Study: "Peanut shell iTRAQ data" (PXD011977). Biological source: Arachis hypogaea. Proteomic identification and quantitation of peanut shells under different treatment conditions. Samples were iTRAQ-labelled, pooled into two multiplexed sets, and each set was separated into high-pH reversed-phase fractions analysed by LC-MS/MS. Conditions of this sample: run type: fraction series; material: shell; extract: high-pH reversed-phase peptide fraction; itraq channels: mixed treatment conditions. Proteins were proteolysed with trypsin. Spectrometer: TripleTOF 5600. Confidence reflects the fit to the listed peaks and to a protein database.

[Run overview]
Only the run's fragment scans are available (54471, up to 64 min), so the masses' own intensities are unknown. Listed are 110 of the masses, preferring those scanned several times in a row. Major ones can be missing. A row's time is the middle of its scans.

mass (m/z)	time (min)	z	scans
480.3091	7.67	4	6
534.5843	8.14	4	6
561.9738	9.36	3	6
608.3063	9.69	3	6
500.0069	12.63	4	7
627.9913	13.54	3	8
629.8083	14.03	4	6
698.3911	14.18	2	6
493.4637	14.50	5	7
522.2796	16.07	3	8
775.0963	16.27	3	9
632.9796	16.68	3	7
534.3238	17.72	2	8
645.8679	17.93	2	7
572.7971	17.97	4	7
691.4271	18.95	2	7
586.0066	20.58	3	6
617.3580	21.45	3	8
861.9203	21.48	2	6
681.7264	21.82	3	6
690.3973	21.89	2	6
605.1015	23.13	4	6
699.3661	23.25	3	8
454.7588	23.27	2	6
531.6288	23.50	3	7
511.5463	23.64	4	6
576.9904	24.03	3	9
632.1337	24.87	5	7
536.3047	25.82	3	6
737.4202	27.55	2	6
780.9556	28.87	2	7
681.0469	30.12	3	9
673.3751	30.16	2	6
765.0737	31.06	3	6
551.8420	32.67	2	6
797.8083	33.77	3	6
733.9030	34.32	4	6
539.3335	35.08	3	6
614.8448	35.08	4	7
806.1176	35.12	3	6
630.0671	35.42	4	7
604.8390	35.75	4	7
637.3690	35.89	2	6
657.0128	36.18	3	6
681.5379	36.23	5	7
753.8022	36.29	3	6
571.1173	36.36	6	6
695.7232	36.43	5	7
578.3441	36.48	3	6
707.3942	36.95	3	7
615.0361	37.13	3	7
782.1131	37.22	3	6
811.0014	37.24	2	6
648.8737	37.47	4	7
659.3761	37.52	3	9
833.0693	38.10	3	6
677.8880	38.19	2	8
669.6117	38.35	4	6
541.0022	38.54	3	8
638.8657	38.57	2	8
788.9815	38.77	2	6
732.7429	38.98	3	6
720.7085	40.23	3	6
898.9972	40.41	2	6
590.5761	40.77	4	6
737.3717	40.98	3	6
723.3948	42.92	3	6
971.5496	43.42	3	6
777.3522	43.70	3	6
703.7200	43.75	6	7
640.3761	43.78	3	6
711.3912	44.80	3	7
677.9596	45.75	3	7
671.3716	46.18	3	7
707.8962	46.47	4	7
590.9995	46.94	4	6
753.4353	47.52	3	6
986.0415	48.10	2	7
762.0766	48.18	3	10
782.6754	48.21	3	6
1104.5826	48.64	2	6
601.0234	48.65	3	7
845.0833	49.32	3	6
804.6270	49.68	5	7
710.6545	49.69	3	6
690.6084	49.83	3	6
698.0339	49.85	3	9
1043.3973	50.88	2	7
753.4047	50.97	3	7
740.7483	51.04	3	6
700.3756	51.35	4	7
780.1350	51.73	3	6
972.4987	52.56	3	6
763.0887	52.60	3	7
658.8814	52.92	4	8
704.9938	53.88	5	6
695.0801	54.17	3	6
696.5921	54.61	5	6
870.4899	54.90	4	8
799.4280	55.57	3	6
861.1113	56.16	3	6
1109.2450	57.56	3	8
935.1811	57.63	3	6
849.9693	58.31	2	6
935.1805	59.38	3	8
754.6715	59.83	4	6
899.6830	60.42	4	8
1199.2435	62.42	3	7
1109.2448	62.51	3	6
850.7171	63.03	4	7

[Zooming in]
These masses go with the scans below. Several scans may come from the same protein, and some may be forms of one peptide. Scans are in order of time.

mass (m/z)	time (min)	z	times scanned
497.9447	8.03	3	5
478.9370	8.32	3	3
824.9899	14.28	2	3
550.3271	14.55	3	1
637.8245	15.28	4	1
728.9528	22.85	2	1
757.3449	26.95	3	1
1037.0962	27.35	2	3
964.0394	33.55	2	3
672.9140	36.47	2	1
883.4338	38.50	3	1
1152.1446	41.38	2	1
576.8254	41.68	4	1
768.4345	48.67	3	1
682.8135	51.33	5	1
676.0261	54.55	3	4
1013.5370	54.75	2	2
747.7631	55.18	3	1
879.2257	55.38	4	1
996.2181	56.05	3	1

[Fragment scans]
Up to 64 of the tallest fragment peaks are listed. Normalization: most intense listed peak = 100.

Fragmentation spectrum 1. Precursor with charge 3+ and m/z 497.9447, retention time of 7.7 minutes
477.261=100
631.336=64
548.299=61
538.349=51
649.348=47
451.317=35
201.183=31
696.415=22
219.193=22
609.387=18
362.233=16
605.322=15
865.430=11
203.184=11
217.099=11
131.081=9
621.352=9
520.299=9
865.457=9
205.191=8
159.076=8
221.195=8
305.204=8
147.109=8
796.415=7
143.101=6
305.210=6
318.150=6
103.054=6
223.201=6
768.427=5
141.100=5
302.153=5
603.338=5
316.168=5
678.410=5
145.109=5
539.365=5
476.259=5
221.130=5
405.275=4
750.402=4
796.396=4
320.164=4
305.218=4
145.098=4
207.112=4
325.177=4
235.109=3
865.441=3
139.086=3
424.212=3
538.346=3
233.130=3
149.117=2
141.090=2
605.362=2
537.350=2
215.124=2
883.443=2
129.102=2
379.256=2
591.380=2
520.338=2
Annotated peaks: {"451.317": "y1 +K[+304.2054]", "538.349": "y2 +S", "609.387": "y3 +A", "696.415": "y4 +S", "362.233": "b1 +[+304.2054]-G", "477.261": "b2 +D", "548.299": "b3 +A", "649.348": "b4 +T", "796.415": "b5 +F", "883.443": "b6 +S", "520.338": "y2-H2O", "591.380": "y3-H2O", "678.410": "y4-H2O", "631.336": "b4-H2O", "865.441": "b6-H2O", "520.299": "a3", "621.352": "a4", "131.081": "int. SA-CO", "159.076": "int. SA", "207.112": "int. FS-CO", "217.099": "int. FS-H2O", "235.109": "int. FS", "305.210": "tag ion"}
Candidates:
  [+304.2054]-GDATFSASK[+304.2054], probability 99%
From: Alpha-methyl-mannoside-specific lectin (Q70DJ5)

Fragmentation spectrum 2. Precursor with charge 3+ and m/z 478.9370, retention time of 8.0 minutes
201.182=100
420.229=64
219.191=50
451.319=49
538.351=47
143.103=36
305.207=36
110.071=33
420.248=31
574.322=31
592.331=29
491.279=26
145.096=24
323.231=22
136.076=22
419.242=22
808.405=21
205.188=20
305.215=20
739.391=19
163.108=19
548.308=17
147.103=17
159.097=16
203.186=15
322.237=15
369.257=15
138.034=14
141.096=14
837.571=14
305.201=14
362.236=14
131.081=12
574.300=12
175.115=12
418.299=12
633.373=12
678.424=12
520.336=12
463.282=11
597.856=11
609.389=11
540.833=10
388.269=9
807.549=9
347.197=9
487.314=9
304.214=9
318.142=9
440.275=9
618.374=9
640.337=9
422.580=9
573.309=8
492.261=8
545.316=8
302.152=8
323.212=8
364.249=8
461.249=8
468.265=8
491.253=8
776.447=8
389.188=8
Compared with scan 1, this peptide measures about 57.02 Da lighter. Shared peaks include that scan's y1, y2 and y3. Shifted by that mass: that scan's b3 to 491.279 (b2 here), b4 to 592.331 (b3 here), b5 to 739.391 (b4 here).
Annotated peaks: {"451.319": "y1 +K[+304.2054]", "538.351": "y2 +S", "609.389": "y3 +A", "305.201": "y3 2+", "491.279": "b2 +[+304.2054]-DA", "592.331": "b3 +T", "739.391": "b4 +F", "520.336": "y2-H2O", "574.322": "b3-H2O", "808.405": "b5-H2O", "463.282": "a2", "305.215": "tag ion"}
Candidates:
  [+304.2054]-DATFSASK[+304.2054], probability 99%
From: Alpha-methyl-mannoside-specific lectin (Q70DJ5)

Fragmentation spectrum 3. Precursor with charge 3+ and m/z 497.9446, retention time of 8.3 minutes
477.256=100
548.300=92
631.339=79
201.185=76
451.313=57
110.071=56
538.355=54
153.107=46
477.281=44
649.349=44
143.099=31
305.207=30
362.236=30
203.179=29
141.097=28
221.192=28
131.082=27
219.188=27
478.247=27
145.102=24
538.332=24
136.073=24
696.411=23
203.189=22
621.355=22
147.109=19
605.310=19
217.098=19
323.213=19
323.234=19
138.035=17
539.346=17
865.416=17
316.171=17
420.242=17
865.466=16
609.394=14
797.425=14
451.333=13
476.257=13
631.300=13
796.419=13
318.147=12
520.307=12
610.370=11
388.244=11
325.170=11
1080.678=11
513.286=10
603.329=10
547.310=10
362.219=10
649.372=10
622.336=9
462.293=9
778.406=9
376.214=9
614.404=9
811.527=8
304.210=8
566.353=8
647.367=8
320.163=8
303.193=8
Same precursor as scan 1. Shared peaks include that scan's b2, b3, b4, b5, y1, y2, y3 and y4.
Annotated peaks: {"451.313": "y1 +K[+304.2054]", "538.355": "y2 +S", "609.394": "y3 +A", "696.411": "y4 +S", "362.236": "b1 +[+304.2054]-G", "477.256": "b2 +D", "548.300": "b3 +A", "649.349": "b4 +T", "796.419": "b5 +F", "631.339": "b4-H2O", "778.406": "b5-H2O", "520.307": "a3", "621.355": "a4", "320.163": "int. ATF"}
Candidates:
  [+304.2054]-GDATFSASK[+304.2054], probability 99%
From: Alpha-methyl-mannoside-specific lectin (Q70DJ5)

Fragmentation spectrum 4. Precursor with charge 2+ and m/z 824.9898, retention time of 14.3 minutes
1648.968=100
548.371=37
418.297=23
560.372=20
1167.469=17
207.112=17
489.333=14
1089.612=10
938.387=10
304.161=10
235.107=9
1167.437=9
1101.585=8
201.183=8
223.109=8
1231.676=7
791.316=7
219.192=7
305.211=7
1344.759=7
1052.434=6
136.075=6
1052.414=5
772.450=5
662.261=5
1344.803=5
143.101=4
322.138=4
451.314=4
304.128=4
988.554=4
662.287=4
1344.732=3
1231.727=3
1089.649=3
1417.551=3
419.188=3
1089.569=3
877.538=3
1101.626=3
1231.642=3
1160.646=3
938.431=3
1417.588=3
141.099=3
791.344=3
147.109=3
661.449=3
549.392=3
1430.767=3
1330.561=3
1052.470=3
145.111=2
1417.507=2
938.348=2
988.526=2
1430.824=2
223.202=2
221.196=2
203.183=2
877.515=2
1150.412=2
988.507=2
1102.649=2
Annotated peaks: {"451.314": "y1 +K[+304.2054]", "548.371": "y2 +P", "661.449": "y3 +I", "877.538": "y5 +SE", "1089.612": "y7 +PD", "1160.646": "y8 +A", "1231.676": "y9 +A", "418.297": "b1 +[+304.2054]-I", "489.333": "b2 +A", "560.372": "b3 +A", "772.450": "b5 +PD", "988.526": "b7 +SE", "1648.968": "prec", "305.211": "tag ion"}
Candidates:
  [+304.2054]-IAAPDSEIPK[+304.2054], probability 99%
From: Alpha-methyl-mannoside-specific lectin (Q70DJ5)

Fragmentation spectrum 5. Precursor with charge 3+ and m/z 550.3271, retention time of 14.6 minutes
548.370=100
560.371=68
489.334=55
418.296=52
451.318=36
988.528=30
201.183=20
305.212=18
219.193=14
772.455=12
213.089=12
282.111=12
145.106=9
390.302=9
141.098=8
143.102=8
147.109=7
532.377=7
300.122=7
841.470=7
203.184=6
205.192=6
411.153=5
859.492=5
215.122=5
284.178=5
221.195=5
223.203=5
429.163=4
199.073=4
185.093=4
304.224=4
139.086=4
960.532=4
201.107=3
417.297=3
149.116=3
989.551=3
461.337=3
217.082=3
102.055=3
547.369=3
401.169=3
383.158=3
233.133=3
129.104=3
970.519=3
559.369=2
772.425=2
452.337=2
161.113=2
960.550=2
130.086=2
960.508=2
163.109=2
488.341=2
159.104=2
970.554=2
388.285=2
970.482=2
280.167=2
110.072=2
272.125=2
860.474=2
Same neutral mass as scan 4, at another charge and at about the same time. Shared peaks include scan 4's b1, b2, b3, b5, b7, y1 and y2.
Annotated peaks: {"451.318": "y1 +K[+304.2054]", "548.370": "y2 +P", "418.296": "b1 +[+304.2054]-I", "489.334": "b2 +A", "560.371": "b3 +A", "772.455": "b5 +PD", "859.492": "b6 +S", "988.528": "b7 +E", "841.470": "b6-H2O", "970.519": "b7-H2O", "390.302": "a1", "461.337": "a2", "532.377": "a3", "960.532": "a7", "185.093": "int. PD-CO", "199.073": "int. SE-H2O", "213.089": "int. PD", "217.082": "int. SE", "429.163": "int. PDSE", "102.055": "imm(E)", "305.212": "tag ion"}
Candidates:
  [+304.2054]-IAAPDSEIPK[+304.2054], probability 99%
From: Alpha-methyl-mannoside-specific lectin (Q70DJ5)

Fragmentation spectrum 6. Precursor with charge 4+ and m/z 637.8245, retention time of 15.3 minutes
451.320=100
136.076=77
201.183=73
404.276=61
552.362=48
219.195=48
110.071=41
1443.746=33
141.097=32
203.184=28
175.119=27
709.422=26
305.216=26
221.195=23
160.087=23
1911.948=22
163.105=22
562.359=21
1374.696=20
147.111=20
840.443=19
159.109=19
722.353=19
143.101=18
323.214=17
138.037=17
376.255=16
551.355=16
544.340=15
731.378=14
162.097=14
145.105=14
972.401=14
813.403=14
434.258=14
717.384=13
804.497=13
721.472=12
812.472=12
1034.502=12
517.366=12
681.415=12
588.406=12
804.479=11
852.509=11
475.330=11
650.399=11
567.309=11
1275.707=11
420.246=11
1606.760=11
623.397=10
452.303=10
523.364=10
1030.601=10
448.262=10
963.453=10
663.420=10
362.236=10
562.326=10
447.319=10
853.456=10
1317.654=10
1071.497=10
Annotated peaks: {"451.320": "y1 +K[+304.2054]", "552.362": "y2 +T", "623.397": "y3 +A", "853.456": "y5 +DD", "404.276": "b1 +[+304.2054]-V", "551.355": "b2 +F", "1030.601": "b7", "1317.654": "b10 +N[+0.9840]GD", "1374.696": "b11 +G", "731.378": "b12 2+ +S", "963.453": "b16 2+", "804.497": "b5-H2O", "1443.746": "b12-H2O", "722.353": "b12-H2O 2+", "1606.760": "b13-H2O", "523.364": "a2", "110.071": "imm(H)", "136.076": "imm(Y)", "305.216": "tag ion"}
Candidates:
  [+304.2054]-VFVATHAN[+0.9840]GDGSYADDATK[+304.2054], probability 95%
From: Uncharacterized protein (Ahy_B10g100351, A0A444WWG5)

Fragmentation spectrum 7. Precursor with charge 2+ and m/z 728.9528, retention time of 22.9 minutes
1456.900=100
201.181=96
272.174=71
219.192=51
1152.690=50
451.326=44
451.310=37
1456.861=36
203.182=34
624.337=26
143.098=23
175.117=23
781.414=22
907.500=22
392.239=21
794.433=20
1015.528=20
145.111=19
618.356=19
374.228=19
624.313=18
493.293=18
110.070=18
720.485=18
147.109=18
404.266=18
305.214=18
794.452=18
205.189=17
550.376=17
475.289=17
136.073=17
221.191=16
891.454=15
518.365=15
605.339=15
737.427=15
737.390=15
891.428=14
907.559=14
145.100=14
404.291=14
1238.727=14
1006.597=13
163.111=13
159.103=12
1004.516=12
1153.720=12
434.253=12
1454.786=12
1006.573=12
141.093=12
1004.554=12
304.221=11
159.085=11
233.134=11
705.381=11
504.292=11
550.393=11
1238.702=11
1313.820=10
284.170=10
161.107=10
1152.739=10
Annotated peaks: {"451.326": "y1 +K[+304.2054]", "550.393": "y2 +V", "720.485": "y4 +GL", "392.239": "b1 +[+304.2054]-S", "493.293": "b2 +T", "624.337": "b3 +M", "737.427": "b4 +L", "794.433": "b5 +G", "1006.597": "b7 +LV", "475.289": "b2-H2O", "305.214": "tag ion"}
Candidates:
  [+304.2054]-STMLGLVK[+304.2054], probability 90%
From: T-complex protein 1 subunit gamma (Ahy_B09g097473, A0A444XPS3)

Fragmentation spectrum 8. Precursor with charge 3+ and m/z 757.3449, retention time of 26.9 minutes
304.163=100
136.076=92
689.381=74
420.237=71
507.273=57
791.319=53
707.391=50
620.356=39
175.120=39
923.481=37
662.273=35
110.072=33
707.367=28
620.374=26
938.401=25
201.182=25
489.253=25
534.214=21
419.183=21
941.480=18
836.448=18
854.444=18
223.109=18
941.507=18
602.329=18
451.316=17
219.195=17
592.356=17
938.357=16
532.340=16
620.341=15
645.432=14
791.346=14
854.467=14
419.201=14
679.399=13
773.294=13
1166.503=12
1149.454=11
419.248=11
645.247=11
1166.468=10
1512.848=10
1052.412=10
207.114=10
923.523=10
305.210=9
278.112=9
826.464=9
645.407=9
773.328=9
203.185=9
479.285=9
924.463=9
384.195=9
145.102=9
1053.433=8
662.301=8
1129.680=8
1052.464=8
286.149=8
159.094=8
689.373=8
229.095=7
Annotated peaks: {"175.120": "y1 +R", "304.163": "y2 +E", "419.183": "y3 +D", "534.214": "y4 +D", "662.273": "y5 +Q", "791.319": "y6 +E", "938.401": "y7 +F", "1052.412": "y8 +N", "1166.468": "y9 +N", "420.237": "b1 +[+304.2054]-D", "507.273": "b2 +S", "620.356": "b3 +L", "707.391": "b4 +S", "854.467": "b5 +F", "941.480": "b6 +S", "286.149": "y2-H2O", "645.247": "y5-NH3", "773.294": "y6-H2O", "1149.454": "y9-NH3", "773.328": "y12-H2O 2+", "489.253": "b2-H2O", "689.381": "b4-H2O", "836.448": "b5-H2O", "923.481": "b6-H2O", "479.285": "a2", "592.356": "a3", "826.464": "a5", "229.095": "int. NN", "278.112": "int. YN", "136.076": "imm(Y)"}
Candidates:
  [+304.2054]-DSLSFSYNNFEQDDER, probability 99%
From: a variant or close relative of Alpha-methyl-mannoside-specific lectin (Q70DJ5)

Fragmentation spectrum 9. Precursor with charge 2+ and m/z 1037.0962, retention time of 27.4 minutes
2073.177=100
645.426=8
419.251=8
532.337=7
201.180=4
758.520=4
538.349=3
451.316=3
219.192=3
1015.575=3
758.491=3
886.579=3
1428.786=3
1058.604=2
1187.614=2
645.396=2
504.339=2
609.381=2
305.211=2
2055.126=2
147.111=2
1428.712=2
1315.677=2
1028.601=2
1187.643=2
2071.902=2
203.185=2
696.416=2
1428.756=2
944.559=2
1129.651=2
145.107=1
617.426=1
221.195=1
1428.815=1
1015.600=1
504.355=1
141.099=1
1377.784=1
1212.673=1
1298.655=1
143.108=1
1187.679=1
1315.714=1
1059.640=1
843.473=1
Compared with scan 1, the neutral mass is about 581.37 Da heavier. Recurring here: scan 1's y1, y2, y3 and y4. Moved by the same mass: that scan's b2 to 1058.604 (b7 here), b3 to 1129.651 (b8 here), b5 to 1377.784 (b10 here).
Annotated peaks: {"451.316": "y1 +K[+304.2054]", "538.349": "y2 +S", "609.381": "y3 +A", "696.416": "y4 +S", "843.473": "y5 +F", "1015.575": "y7 +AT", "1187.614": "y9 +GD", "1315.677": "y10 +Q", "1428.756": "y11 +L", "419.251": "b1 +[+304.2054]-N", "532.337": "b2 +L", "645.426": "b3 +I", "758.520": "b4 +L", "886.579": "b5 +Q", "1058.604": "b7 +GD", "1129.651": "b8 +A", "1377.784": "b10 +TF", "1298.655": "y10-NH3", "1212.673": "b9-H2O", "504.339": "a2", "617.426": "a3", "2073.177": "prec", "305.211": "tag ion"}
Candidates:
  [+304.2054]-NLILQGDATFSASK[+304.2054], probability 99%
From: Alpha-methyl-mannoside-specific lectin (Q70DJ5)

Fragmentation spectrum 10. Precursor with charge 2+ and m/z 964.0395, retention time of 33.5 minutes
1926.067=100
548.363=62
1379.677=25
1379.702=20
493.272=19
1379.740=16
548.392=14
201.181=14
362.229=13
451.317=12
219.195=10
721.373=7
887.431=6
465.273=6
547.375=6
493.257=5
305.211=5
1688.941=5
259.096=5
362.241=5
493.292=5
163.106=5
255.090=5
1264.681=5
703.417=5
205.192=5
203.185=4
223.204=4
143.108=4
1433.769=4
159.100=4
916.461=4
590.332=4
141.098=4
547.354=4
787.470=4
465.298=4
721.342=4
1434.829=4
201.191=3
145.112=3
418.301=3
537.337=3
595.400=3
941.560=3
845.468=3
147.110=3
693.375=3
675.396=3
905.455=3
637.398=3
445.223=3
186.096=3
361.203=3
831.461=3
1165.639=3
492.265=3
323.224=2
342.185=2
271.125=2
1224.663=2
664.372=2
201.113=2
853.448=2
Annotated peaks: {"451.317": "y1 +K[+304.2054]", "548.363": "y2 +P", "362.229": "b1 +[+304.2054]-G", "493.272": "b2 +M", "590.332": "b3 +P", "721.373": "b4 +M", "905.455": "b6 +PS", "1264.681": "b9 +IFV", "1379.702": "b10 +D", "887.431": "b6-H2O", "465.273": "a2", "693.375": "a4", "305.211": "tag ion"}
Candidates:
  [+304.2054]-GMPMPSIFVDPK[+304.2054], probability 99%
From: Tyrosinase copper-binding domain-containing protein (Ahy_B10g101017, A0A444WYG1)

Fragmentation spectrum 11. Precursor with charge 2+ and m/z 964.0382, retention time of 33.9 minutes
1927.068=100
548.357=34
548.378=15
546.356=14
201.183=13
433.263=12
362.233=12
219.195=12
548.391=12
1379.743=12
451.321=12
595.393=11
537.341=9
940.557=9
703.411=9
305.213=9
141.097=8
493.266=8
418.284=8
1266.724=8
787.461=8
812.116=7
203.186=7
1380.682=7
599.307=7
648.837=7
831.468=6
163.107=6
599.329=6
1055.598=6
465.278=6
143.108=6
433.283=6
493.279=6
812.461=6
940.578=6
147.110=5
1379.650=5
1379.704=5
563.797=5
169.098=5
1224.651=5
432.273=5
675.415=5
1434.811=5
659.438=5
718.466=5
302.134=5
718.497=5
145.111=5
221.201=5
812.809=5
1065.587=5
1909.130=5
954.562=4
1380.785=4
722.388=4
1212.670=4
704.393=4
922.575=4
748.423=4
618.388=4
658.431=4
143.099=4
The same precursor as scan 10 and at about the same time. The peaks in common include scan 10's b1, b2, b10 and y1.
Annotated peaks: {"451.321": "y1 +K[+304.2054]", "548.378": "y2 +P", "1434.811": "y10", "362.233": "b1 +[+304.2054]-G", "493.279": "b2 +M", "1379.704": "b10", "465.278": "a2", "1927.068": "prec", "305.213": "tag ion"}
Candidates:
  [+304.2054]-GMPMPSIFVDPK[+304.2054], probability 90%
From: Tyrosinase copper-binding domain-containing protein (Ahy_B10g101017, A0A444WYG1)

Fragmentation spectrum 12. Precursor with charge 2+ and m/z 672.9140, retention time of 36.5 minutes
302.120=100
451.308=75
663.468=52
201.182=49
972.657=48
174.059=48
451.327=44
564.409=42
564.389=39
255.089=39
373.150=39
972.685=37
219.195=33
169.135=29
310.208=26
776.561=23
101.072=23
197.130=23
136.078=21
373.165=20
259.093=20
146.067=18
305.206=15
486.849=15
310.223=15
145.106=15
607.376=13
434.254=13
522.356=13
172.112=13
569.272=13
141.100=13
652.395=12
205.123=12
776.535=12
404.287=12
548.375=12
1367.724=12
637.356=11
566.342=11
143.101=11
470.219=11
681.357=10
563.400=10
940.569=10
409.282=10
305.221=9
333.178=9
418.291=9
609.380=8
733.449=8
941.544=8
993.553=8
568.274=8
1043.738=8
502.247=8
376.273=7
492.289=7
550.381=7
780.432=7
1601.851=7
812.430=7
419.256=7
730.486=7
Annotated peaks: {"451.327": "y1 +K[+304.2054]", "564.409": "y2 +L", "663.468": "y3 +V", "776.561": "y4 +L", "972.685": "y6 +PV", "486.849": "y6 2+", "1043.738": "y7 +A", "522.356": "y7 2+", "174.059": "b1 +[+42.0106]-M", "302.120": "b2 +Q", "373.150": "b3 +A", "470.219": "b4 +P", "569.272": "b5 +V", "146.067": "a1", "409.282": "int. PVLV", "101.072": "imm(Q)"}
Candidates:
  [+42.0106]-MQAPVLVLK[+304.2054], probability 99%
From: T-complex protein 1 subunit gamma (Ahy_B09g097473, A0A444XPS3)

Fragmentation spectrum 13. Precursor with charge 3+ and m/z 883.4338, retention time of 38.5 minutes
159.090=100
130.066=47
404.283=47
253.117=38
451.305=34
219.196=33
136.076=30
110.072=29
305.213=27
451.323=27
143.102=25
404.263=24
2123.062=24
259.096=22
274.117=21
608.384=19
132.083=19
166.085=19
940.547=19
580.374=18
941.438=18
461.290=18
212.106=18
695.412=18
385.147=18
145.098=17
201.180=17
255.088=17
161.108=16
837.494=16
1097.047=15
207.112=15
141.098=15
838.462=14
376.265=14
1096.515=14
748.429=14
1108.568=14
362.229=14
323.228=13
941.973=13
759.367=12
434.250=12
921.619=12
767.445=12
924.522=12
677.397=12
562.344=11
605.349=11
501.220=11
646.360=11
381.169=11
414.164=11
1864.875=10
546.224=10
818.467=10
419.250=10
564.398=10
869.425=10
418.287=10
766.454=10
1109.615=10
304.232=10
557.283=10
Annotated peaks: {"166.085": "y1 +F", "253.117": "y2 +S", "404.283": "b1 +[+304.2054]-V", "608.384": "b3 +GF", "695.412": "b4 +S", "766.454": "b5 +A", "837.494": "b6 +A", "924.522": "b7 +S", "1109.615": "b9 +GQ", "941.438": "b15 2+", "2123.062": "b17 +LQ", "677.397": "b4-H2O", "748.429": "b5-H2O", "1864.875": "b15-NH3", "1097.047": "b18-NH3 2+", "580.374": "a3", "110.072": "imm(H)", "136.076": "imm(Y)", "159.090": "imm(W)", "305.213": "tag ion"}
Candidates:
  [+304.2054]-VGFSAASGQQYQSHELQSWSF, probability 90%
From: a variant or close relative of Alpha-methyl-mannoside-specific lectin (Q70DJ5)

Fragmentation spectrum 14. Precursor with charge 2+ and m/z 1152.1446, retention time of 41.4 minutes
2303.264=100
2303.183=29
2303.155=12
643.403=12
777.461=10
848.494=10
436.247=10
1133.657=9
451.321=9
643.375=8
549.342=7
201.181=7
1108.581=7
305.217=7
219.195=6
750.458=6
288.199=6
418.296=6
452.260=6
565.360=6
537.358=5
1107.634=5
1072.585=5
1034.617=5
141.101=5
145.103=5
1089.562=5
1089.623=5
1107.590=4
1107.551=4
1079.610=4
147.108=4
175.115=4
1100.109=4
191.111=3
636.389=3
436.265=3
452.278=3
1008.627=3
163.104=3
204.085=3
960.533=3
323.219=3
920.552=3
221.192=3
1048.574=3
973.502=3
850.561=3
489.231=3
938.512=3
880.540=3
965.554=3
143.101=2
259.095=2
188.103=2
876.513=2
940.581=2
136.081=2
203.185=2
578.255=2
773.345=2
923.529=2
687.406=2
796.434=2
Annotated peaks: {"288.199": "y2 +LR", "643.403": "y6", "973.502": "y9 +TND", "1072.585": "y10 +V", "436.247": "b1 +[+304.2054]-M", "549.342": "b2 +L", "777.461": "b4 +LD", "848.494": "b5 +A", "305.217": "tag ion"}
Candidates:
  [+304.2054]-MLLDAGGGIVVTNDGNAILR, probability 90%
From: T-complex protein 1 subunit gamma (Ahy_B09g097473, A0A444XPS3)

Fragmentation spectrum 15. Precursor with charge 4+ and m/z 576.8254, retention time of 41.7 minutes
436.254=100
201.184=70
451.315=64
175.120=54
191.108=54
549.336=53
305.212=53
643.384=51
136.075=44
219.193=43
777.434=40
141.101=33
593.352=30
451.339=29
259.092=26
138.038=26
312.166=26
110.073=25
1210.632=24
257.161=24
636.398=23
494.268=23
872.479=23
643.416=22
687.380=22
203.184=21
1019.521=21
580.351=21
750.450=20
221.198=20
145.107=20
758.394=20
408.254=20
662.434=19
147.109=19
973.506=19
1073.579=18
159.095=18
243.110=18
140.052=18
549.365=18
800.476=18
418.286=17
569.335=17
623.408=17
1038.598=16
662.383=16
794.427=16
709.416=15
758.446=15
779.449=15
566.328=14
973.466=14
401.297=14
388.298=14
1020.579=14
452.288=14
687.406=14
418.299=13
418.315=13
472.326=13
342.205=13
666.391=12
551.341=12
Annotated peaks: {"175.120": "y1 +R", "472.326": "y4 +AIL", "643.384": "y6 +GN", "973.506": "y9 +TND", "436.254": "b1 +[+304.2054]-M", "549.336": "b2 +L", "662.434": "b3 +L", "777.434": "b4 +D", "569.335": "y5-NH3", "662.383": "y13-H2O 2+", "408.254": "a1", "243.110": "int. GNA", "342.205": "int. LLD", "305.212": "tag ion"}
Candidates:
  [+304.2054]-MLLDAGGGIVVTNDGNAILR isolated at M+1, probability 80%
From: T-complex protein 1 subunit gamma (Ahy_B09g097473, A0A444XPS3), if the peptide is right

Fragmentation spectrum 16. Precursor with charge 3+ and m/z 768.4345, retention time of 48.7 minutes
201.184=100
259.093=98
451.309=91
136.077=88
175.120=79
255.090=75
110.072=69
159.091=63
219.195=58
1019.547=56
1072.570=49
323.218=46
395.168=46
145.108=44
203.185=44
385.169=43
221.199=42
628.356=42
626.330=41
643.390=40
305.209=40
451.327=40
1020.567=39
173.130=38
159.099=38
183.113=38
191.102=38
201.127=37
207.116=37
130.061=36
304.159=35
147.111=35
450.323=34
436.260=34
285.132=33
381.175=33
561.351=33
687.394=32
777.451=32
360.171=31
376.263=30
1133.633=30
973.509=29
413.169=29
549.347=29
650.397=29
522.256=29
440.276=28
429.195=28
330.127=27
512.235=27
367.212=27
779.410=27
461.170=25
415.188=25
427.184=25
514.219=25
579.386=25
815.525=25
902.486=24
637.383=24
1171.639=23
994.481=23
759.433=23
The same neutral mass as scan 14, in a different charge state, but 7 min later. Recurring here: scan 14's b2, b4, y6, y9 and y10.
Annotated peaks: {"175.120": "y1 +R", "643.390": "y6", "973.509": "y9 +TND", "1072.570": "y10 +V", "1171.639": "y11 +V", "436.260": "b1 +[+304.2054]-M", "549.347": "b2 +L", "777.451": "b4 +LD", "1019.547": "b8", "759.433": "b4-H2O"}
Candidates:
  [+304.2054]-MLLDAGGGIVVTNDGNAILR, probability 90%
From: T-complex protein 1 subunit gamma (Ahy_B09g097473, A0A444XPS3)

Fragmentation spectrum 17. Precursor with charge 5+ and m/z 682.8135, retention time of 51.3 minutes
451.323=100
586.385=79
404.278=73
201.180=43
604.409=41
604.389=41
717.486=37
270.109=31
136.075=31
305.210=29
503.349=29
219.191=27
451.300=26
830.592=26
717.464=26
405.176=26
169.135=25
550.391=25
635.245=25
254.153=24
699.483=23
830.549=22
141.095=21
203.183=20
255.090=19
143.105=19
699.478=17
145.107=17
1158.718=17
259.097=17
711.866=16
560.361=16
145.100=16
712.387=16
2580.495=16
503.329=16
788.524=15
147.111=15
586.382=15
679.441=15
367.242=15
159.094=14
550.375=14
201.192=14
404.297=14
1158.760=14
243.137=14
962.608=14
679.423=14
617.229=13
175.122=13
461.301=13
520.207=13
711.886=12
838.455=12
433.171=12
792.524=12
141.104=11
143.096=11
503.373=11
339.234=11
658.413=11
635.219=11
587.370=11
Annotated peaks: {"451.323": "y1 +K[+304.2054]", "550.391": "y2 +V", "679.423": "y3 +E", "792.524": "y4 +L", "962.608": "y6 +GI", "1158.760": "y8 +PV", "2580.495": "y18", "404.278": "b1 +[+304.2054]-V", "503.349": "b2 +V", "604.389": "b3 +T", "717.486": "b4 +I", "830.549": "b5 +L", "586.385": "b3-H2O", "699.478": "b4-H2O", "254.153": "int. PVG", "270.109": "int. PGD", "433.171": "int. PGDY", "520.207": "int. PGDYS", "788.524": "int. LELK[+304.2054]", "136.075": "imm(Y)"}
Candidates:
  [+304.2054]-VVTILPGDYSDLELK[+304.2054]PVGILEVK[+304.2054], probability 99%
From: Synaptotagmin (Ahy_A01g001268, A0A445EMS9)

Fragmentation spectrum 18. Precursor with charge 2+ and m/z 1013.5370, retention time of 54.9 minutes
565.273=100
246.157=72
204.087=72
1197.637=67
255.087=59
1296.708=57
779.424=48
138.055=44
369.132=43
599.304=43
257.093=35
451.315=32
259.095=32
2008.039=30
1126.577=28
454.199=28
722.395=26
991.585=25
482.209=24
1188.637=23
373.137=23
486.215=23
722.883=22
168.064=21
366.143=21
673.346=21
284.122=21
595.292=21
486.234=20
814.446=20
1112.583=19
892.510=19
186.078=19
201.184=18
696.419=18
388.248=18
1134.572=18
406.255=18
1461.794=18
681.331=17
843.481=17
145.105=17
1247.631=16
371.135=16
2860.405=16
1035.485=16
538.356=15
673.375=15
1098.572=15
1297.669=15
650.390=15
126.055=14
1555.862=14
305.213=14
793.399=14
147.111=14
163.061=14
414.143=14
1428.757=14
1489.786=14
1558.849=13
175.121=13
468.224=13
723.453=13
Annotated peaks: {"175.121": "y1 +R", "246.157": "y2 +A", "565.273": "y5 +GFD", "793.399": "y7 +LD", "1035.485": "y9 +NQ", "1134.572": "y10 +V", "1247.631": "y11 +I", "1489.786": "y13 +LE", "406.255": "b1 +[+304.2054]-T", "650.390": "b3 +ML", "779.424": "b4 +E", "892.510": "b5 +I", "991.585": "b6 +V", "1461.794": "b10", "305.213": "tag ion"}
Candidates:
  [+304.2054]-TMLEIVNQLDGFDAR, probability 99%
From: AAA+ ATPase domain-containing protein (Ahy_B06g081658, A0A444YLN0)

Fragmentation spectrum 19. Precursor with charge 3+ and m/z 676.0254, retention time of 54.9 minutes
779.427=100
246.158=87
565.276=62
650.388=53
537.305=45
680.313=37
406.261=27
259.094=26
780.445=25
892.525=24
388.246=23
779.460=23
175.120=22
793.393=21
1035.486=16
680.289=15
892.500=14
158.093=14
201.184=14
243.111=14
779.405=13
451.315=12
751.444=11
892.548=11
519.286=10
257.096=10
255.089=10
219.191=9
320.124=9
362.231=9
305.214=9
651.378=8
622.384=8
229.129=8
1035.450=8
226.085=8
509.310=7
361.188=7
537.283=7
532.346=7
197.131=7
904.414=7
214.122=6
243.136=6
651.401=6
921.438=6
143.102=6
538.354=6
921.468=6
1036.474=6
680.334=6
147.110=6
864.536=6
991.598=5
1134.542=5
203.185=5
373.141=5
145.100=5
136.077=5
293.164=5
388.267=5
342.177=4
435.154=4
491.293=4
Same neutral mass as scan 18, in a different charge state and at about the same time. Shared peaks include that scan's b4, b5, b6, y1, y2, y5, y7 and y9.
Annotated peaks: {"175.120": "y1 +R", "246.158": "y2 +A", "361.188": "y3 +D", "565.276": "y5 +GF", "680.289": "y6 +D", "793.393": "y7 +L", "921.438": "y8 +Q", "1035.486": "y9 +N", "1134.542": "y10 +V", "406.261": "b1 +[+304.2054]-T", "537.305": "b2 +M", "650.388": "b3 +L", "779.427": "b4 +E", "892.500": "b5 +I", "991.598": "b6 +V", "158.093": "y1-NH3", "229.129": "y2-NH3", "904.414": "y8-NH3", "680.334": "y12-NH3 2+", "519.286": "b2-H2O", "509.310": "a2", "622.384": "a3", "214.122": "int. VN", "243.111": "int. NQ", "243.136": "int. LE", "320.124": "int. DGF", "342.177": "int. VNQ", "435.154": "int. DGFD", "305.214": "tag ion"}
Candidates:
  [+304.2054]-TMLEIVNQLDGFDAR, probability 99%
From: AAA+ ATPase domain-containing protein (Ahy_B06g081658, A0A444YLN0)

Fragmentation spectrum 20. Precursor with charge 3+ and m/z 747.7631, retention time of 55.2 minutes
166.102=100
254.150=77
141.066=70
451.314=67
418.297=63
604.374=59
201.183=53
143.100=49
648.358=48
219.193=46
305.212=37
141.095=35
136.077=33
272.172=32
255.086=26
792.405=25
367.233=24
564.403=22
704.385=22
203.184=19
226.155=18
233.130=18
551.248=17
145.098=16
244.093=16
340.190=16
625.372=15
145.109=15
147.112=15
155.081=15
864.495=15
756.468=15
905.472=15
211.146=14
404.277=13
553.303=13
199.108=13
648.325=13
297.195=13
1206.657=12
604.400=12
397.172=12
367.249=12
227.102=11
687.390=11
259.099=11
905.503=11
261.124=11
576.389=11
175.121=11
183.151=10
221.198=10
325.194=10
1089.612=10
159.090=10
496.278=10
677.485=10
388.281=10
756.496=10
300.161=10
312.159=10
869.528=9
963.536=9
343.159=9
Annotated peaks: {"451.314": "y1 +K[+304.2054]", "564.403": "y2 +I", "677.485": "y3 +L", "418.297": "b1 +[+304.2054]-I", "604.374": "b2 +W", "864.495": "b4 +PY", "1206.657": "b7 +VNE", "576.389": "a2", "343.159": "int. VNE", "136.077": "imm(Y)", "159.090": "imm(W)", "305.212": "tag ion"}
Candidates:
  [+304.2054]-IWPYVNEAASELIK[+304.2054], probability 99%
From: Synaptotagmin (Ahy_A01g001268, A0A445EMS9)

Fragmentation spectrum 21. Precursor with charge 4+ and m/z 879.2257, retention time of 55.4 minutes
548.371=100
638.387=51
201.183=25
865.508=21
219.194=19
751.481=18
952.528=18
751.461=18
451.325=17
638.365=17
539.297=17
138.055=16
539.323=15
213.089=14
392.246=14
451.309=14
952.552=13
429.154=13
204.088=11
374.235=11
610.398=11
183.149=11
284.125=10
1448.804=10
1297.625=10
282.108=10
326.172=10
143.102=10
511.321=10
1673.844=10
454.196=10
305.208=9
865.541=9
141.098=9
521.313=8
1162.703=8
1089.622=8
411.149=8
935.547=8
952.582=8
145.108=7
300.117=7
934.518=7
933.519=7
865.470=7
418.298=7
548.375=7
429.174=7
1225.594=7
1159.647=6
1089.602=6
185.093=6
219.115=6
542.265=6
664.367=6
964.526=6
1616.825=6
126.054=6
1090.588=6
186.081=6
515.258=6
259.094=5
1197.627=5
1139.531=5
Compared with scan 4, the neutral mass is about 1864.91 Da heavier. Recurring here: that scan's y1, y2 and y7.
Annotated peaks: {"451.325": "y1 +K[+304.2054]", "548.371": "y2 +P", "1089.602": "y7", "392.246": "b1 +[+304.2054]-S", "539.323": "b2 +F", "638.387": "b3 +V", "751.461": "b4 +I", "865.508": "b5 +N", "952.552": "b6 +S", "664.367": "y10-NH3 2+", "521.313": "b2-H2O", "934.518": "b6-H2O", "1616.825": "b13-H2O", "1673.844": "b14-H2O", "511.321": "a2", "610.398": "a3", "185.093": "int. SP", "213.089": "int. PD", "219.115": "int. AF", "284.125": "int. APD", "326.172": "int. PID"}
Candidates:
  [+304.2054]-SFVINSPIDNGADGIAFFIAAPDSEIPK[+304.2054], probability 90%
From: Alpha-methyl-mannoside-specific lectin (Q70DJ5)

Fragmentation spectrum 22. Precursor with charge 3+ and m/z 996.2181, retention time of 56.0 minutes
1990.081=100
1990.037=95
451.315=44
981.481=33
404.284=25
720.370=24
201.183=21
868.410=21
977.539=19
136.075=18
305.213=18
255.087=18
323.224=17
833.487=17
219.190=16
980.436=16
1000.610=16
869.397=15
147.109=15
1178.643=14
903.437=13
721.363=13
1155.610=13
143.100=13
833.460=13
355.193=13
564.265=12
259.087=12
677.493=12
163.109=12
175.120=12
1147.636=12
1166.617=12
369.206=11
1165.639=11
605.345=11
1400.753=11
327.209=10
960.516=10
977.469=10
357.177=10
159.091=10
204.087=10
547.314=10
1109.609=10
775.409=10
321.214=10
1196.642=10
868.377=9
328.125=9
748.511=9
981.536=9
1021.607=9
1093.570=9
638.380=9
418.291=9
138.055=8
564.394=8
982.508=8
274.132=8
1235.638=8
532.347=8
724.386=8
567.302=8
Annotated peaks: {"451.315": "y1 +K[+304.2054]", "564.394": "y2 +I", "677.493": "y3 +L", "748.511": "y4 +A", "605.345": "b3 +[+304.2054]-SNV", "833.460": "b5 +IN[+0.9840]", "1109.609": "b7 +YL", "1196.642": "b8 +S", "1178.643": "b8-H2O", "136.075": "imm(Y)", "159.091": "imm(W)", "305.213": "tag ion"}
Candidates:
  [+304.2054]-SNVIN[+0.9840]YLSLSEPDDISWALIK[+304.2054], probability 85%
From: 4-alpha-glucanotransferase (Ahy_A10g048682, A0A445B5M7)

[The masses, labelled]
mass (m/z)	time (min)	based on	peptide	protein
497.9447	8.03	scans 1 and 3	[+304.2054]-GDATFSASK[+304.2054]	Alpha-methyl-mannoside-specific lectin (Q70DJ5)
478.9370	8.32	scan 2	[+304.2054]-DATFSASK[+304.2054]	Alpha-methyl-mannoside-specific lectin (Q70DJ5)
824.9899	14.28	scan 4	[+304.2054]-IAAPDSEIPK[+304.2054]	Alpha-methyl-mannoside-specific lectin (Q70DJ5)
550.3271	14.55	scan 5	[+304.2054]-IAAPDSEIPK[+304.2054]	Alpha-methyl-mannoside-specific lectin (Q70DJ5)
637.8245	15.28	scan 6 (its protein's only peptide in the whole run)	[+304.2054]-VFVATHAN[+0.9840]GDGSYADDATK[+304.2054]	Uncharacterized protein (A0A444WWG5) (rests on one peptide)
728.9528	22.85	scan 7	[+304.2054]-STMLGLVK[+304.2054]	T-complex protein 1 subunit gamma (A0A444XPS3)
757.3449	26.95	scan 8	[+304.2054]-DSLSFSYNNFEQDDER	a variant or close relative of Alpha-methyl-mannoside-specific lectin (Q70DJ5)
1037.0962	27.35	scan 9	[+304.2054]-NLILQGDATFSASK[+304.2054]	Alpha-methyl-mannoside-specific lectin (Q70DJ5)
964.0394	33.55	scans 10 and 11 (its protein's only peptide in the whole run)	[+304.2054]-GMPMPSIFVDPK[+304.2054]	Tyrosinase copper-binding domain-containing protein (A0A444WYG1) (rests on one peptide)
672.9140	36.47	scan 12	[+42.0106]-MQAPVLVLK[+304.2054]	T-complex protein 1 subunit gamma (A0A444XPS3)
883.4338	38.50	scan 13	[+304.2054]-VGFSAASGQQYQSHELQSWSF	a variant or close relative of Alpha-methyl-mannoside-specific lectin (Q70DJ5)
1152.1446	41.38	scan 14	[+304.2054]-MLLDAGGGIVVTNDGNAILR	T-complex protein 1 subunit gamma (A0A444XPS3)
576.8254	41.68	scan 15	[+304.2054]-MLLDAGGGIVVTNDGNAILR isolated at M+1 (uncertain)	T-complex protein 1 subunit gamma (A0A444XPS3), if the peptide is right
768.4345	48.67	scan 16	[+304.2054]-MLLDAGGGIVVTNDGNAILR	T-complex protein 1 subunit gamma (A0A444XPS3)
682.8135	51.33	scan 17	[+304.2054]-VVTILPGDYSDLELK[+304.2054]PVGILEVK[+304.2054]	Synaptotagmin (A0A445EMS9)
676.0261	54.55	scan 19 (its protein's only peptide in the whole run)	[+304.2054]-TMLEIVNQLDGFDAR	AAA+ ATPase domain-containing protein (A0A444YLN0) (rests on one peptide)
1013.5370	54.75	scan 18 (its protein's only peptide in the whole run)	[+304.2054]-TMLEIVNQLDGFDAR	AAA+ ATPase domain-containing protein (A0A444YLN0) (rests on one peptide)
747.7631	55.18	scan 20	[+304.2054]-IWPYVNEAASELIK[+304.2054]	Synaptotagmin (A0A445EMS9)
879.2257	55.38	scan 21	[+304.2054]-SFVINSPIDNGADGIAFFIAAPDSEIPK[+304.2054]	Alpha-methyl-mannoside-specific lectin (Q70DJ5)
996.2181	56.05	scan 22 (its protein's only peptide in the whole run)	[+304.2054]-SNVIN[+0.9840]YLSLSEPDDISWALIK[+304.2054]	4-alpha-glucanotransferase (A0A445B5M7) (rests on one peptide)

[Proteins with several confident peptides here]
- Scans 1, 2, 3, 4, 5, 8, 9, 13 and 21: 7 peptides of Alpha-methyl-mannoside-specific lectin (Q70DJ5) or of its close relatives.
- Scans 7, 12, 14 and 16: 3 peptides of T-complex protein 1 subunit gamma (Ahy_B09g097473, A0A444XPS3). These scans cover residues 1-9, 47-66 and 148-155 of its 557 residues. Scan 15 may belong here too.
- Scans 17 and 20: 2 peptides of Synaptotagmin (Ahy_A01g001268, A0A445EMS9). These scans cover residues 88-101 and 252-274 of its 573 residues.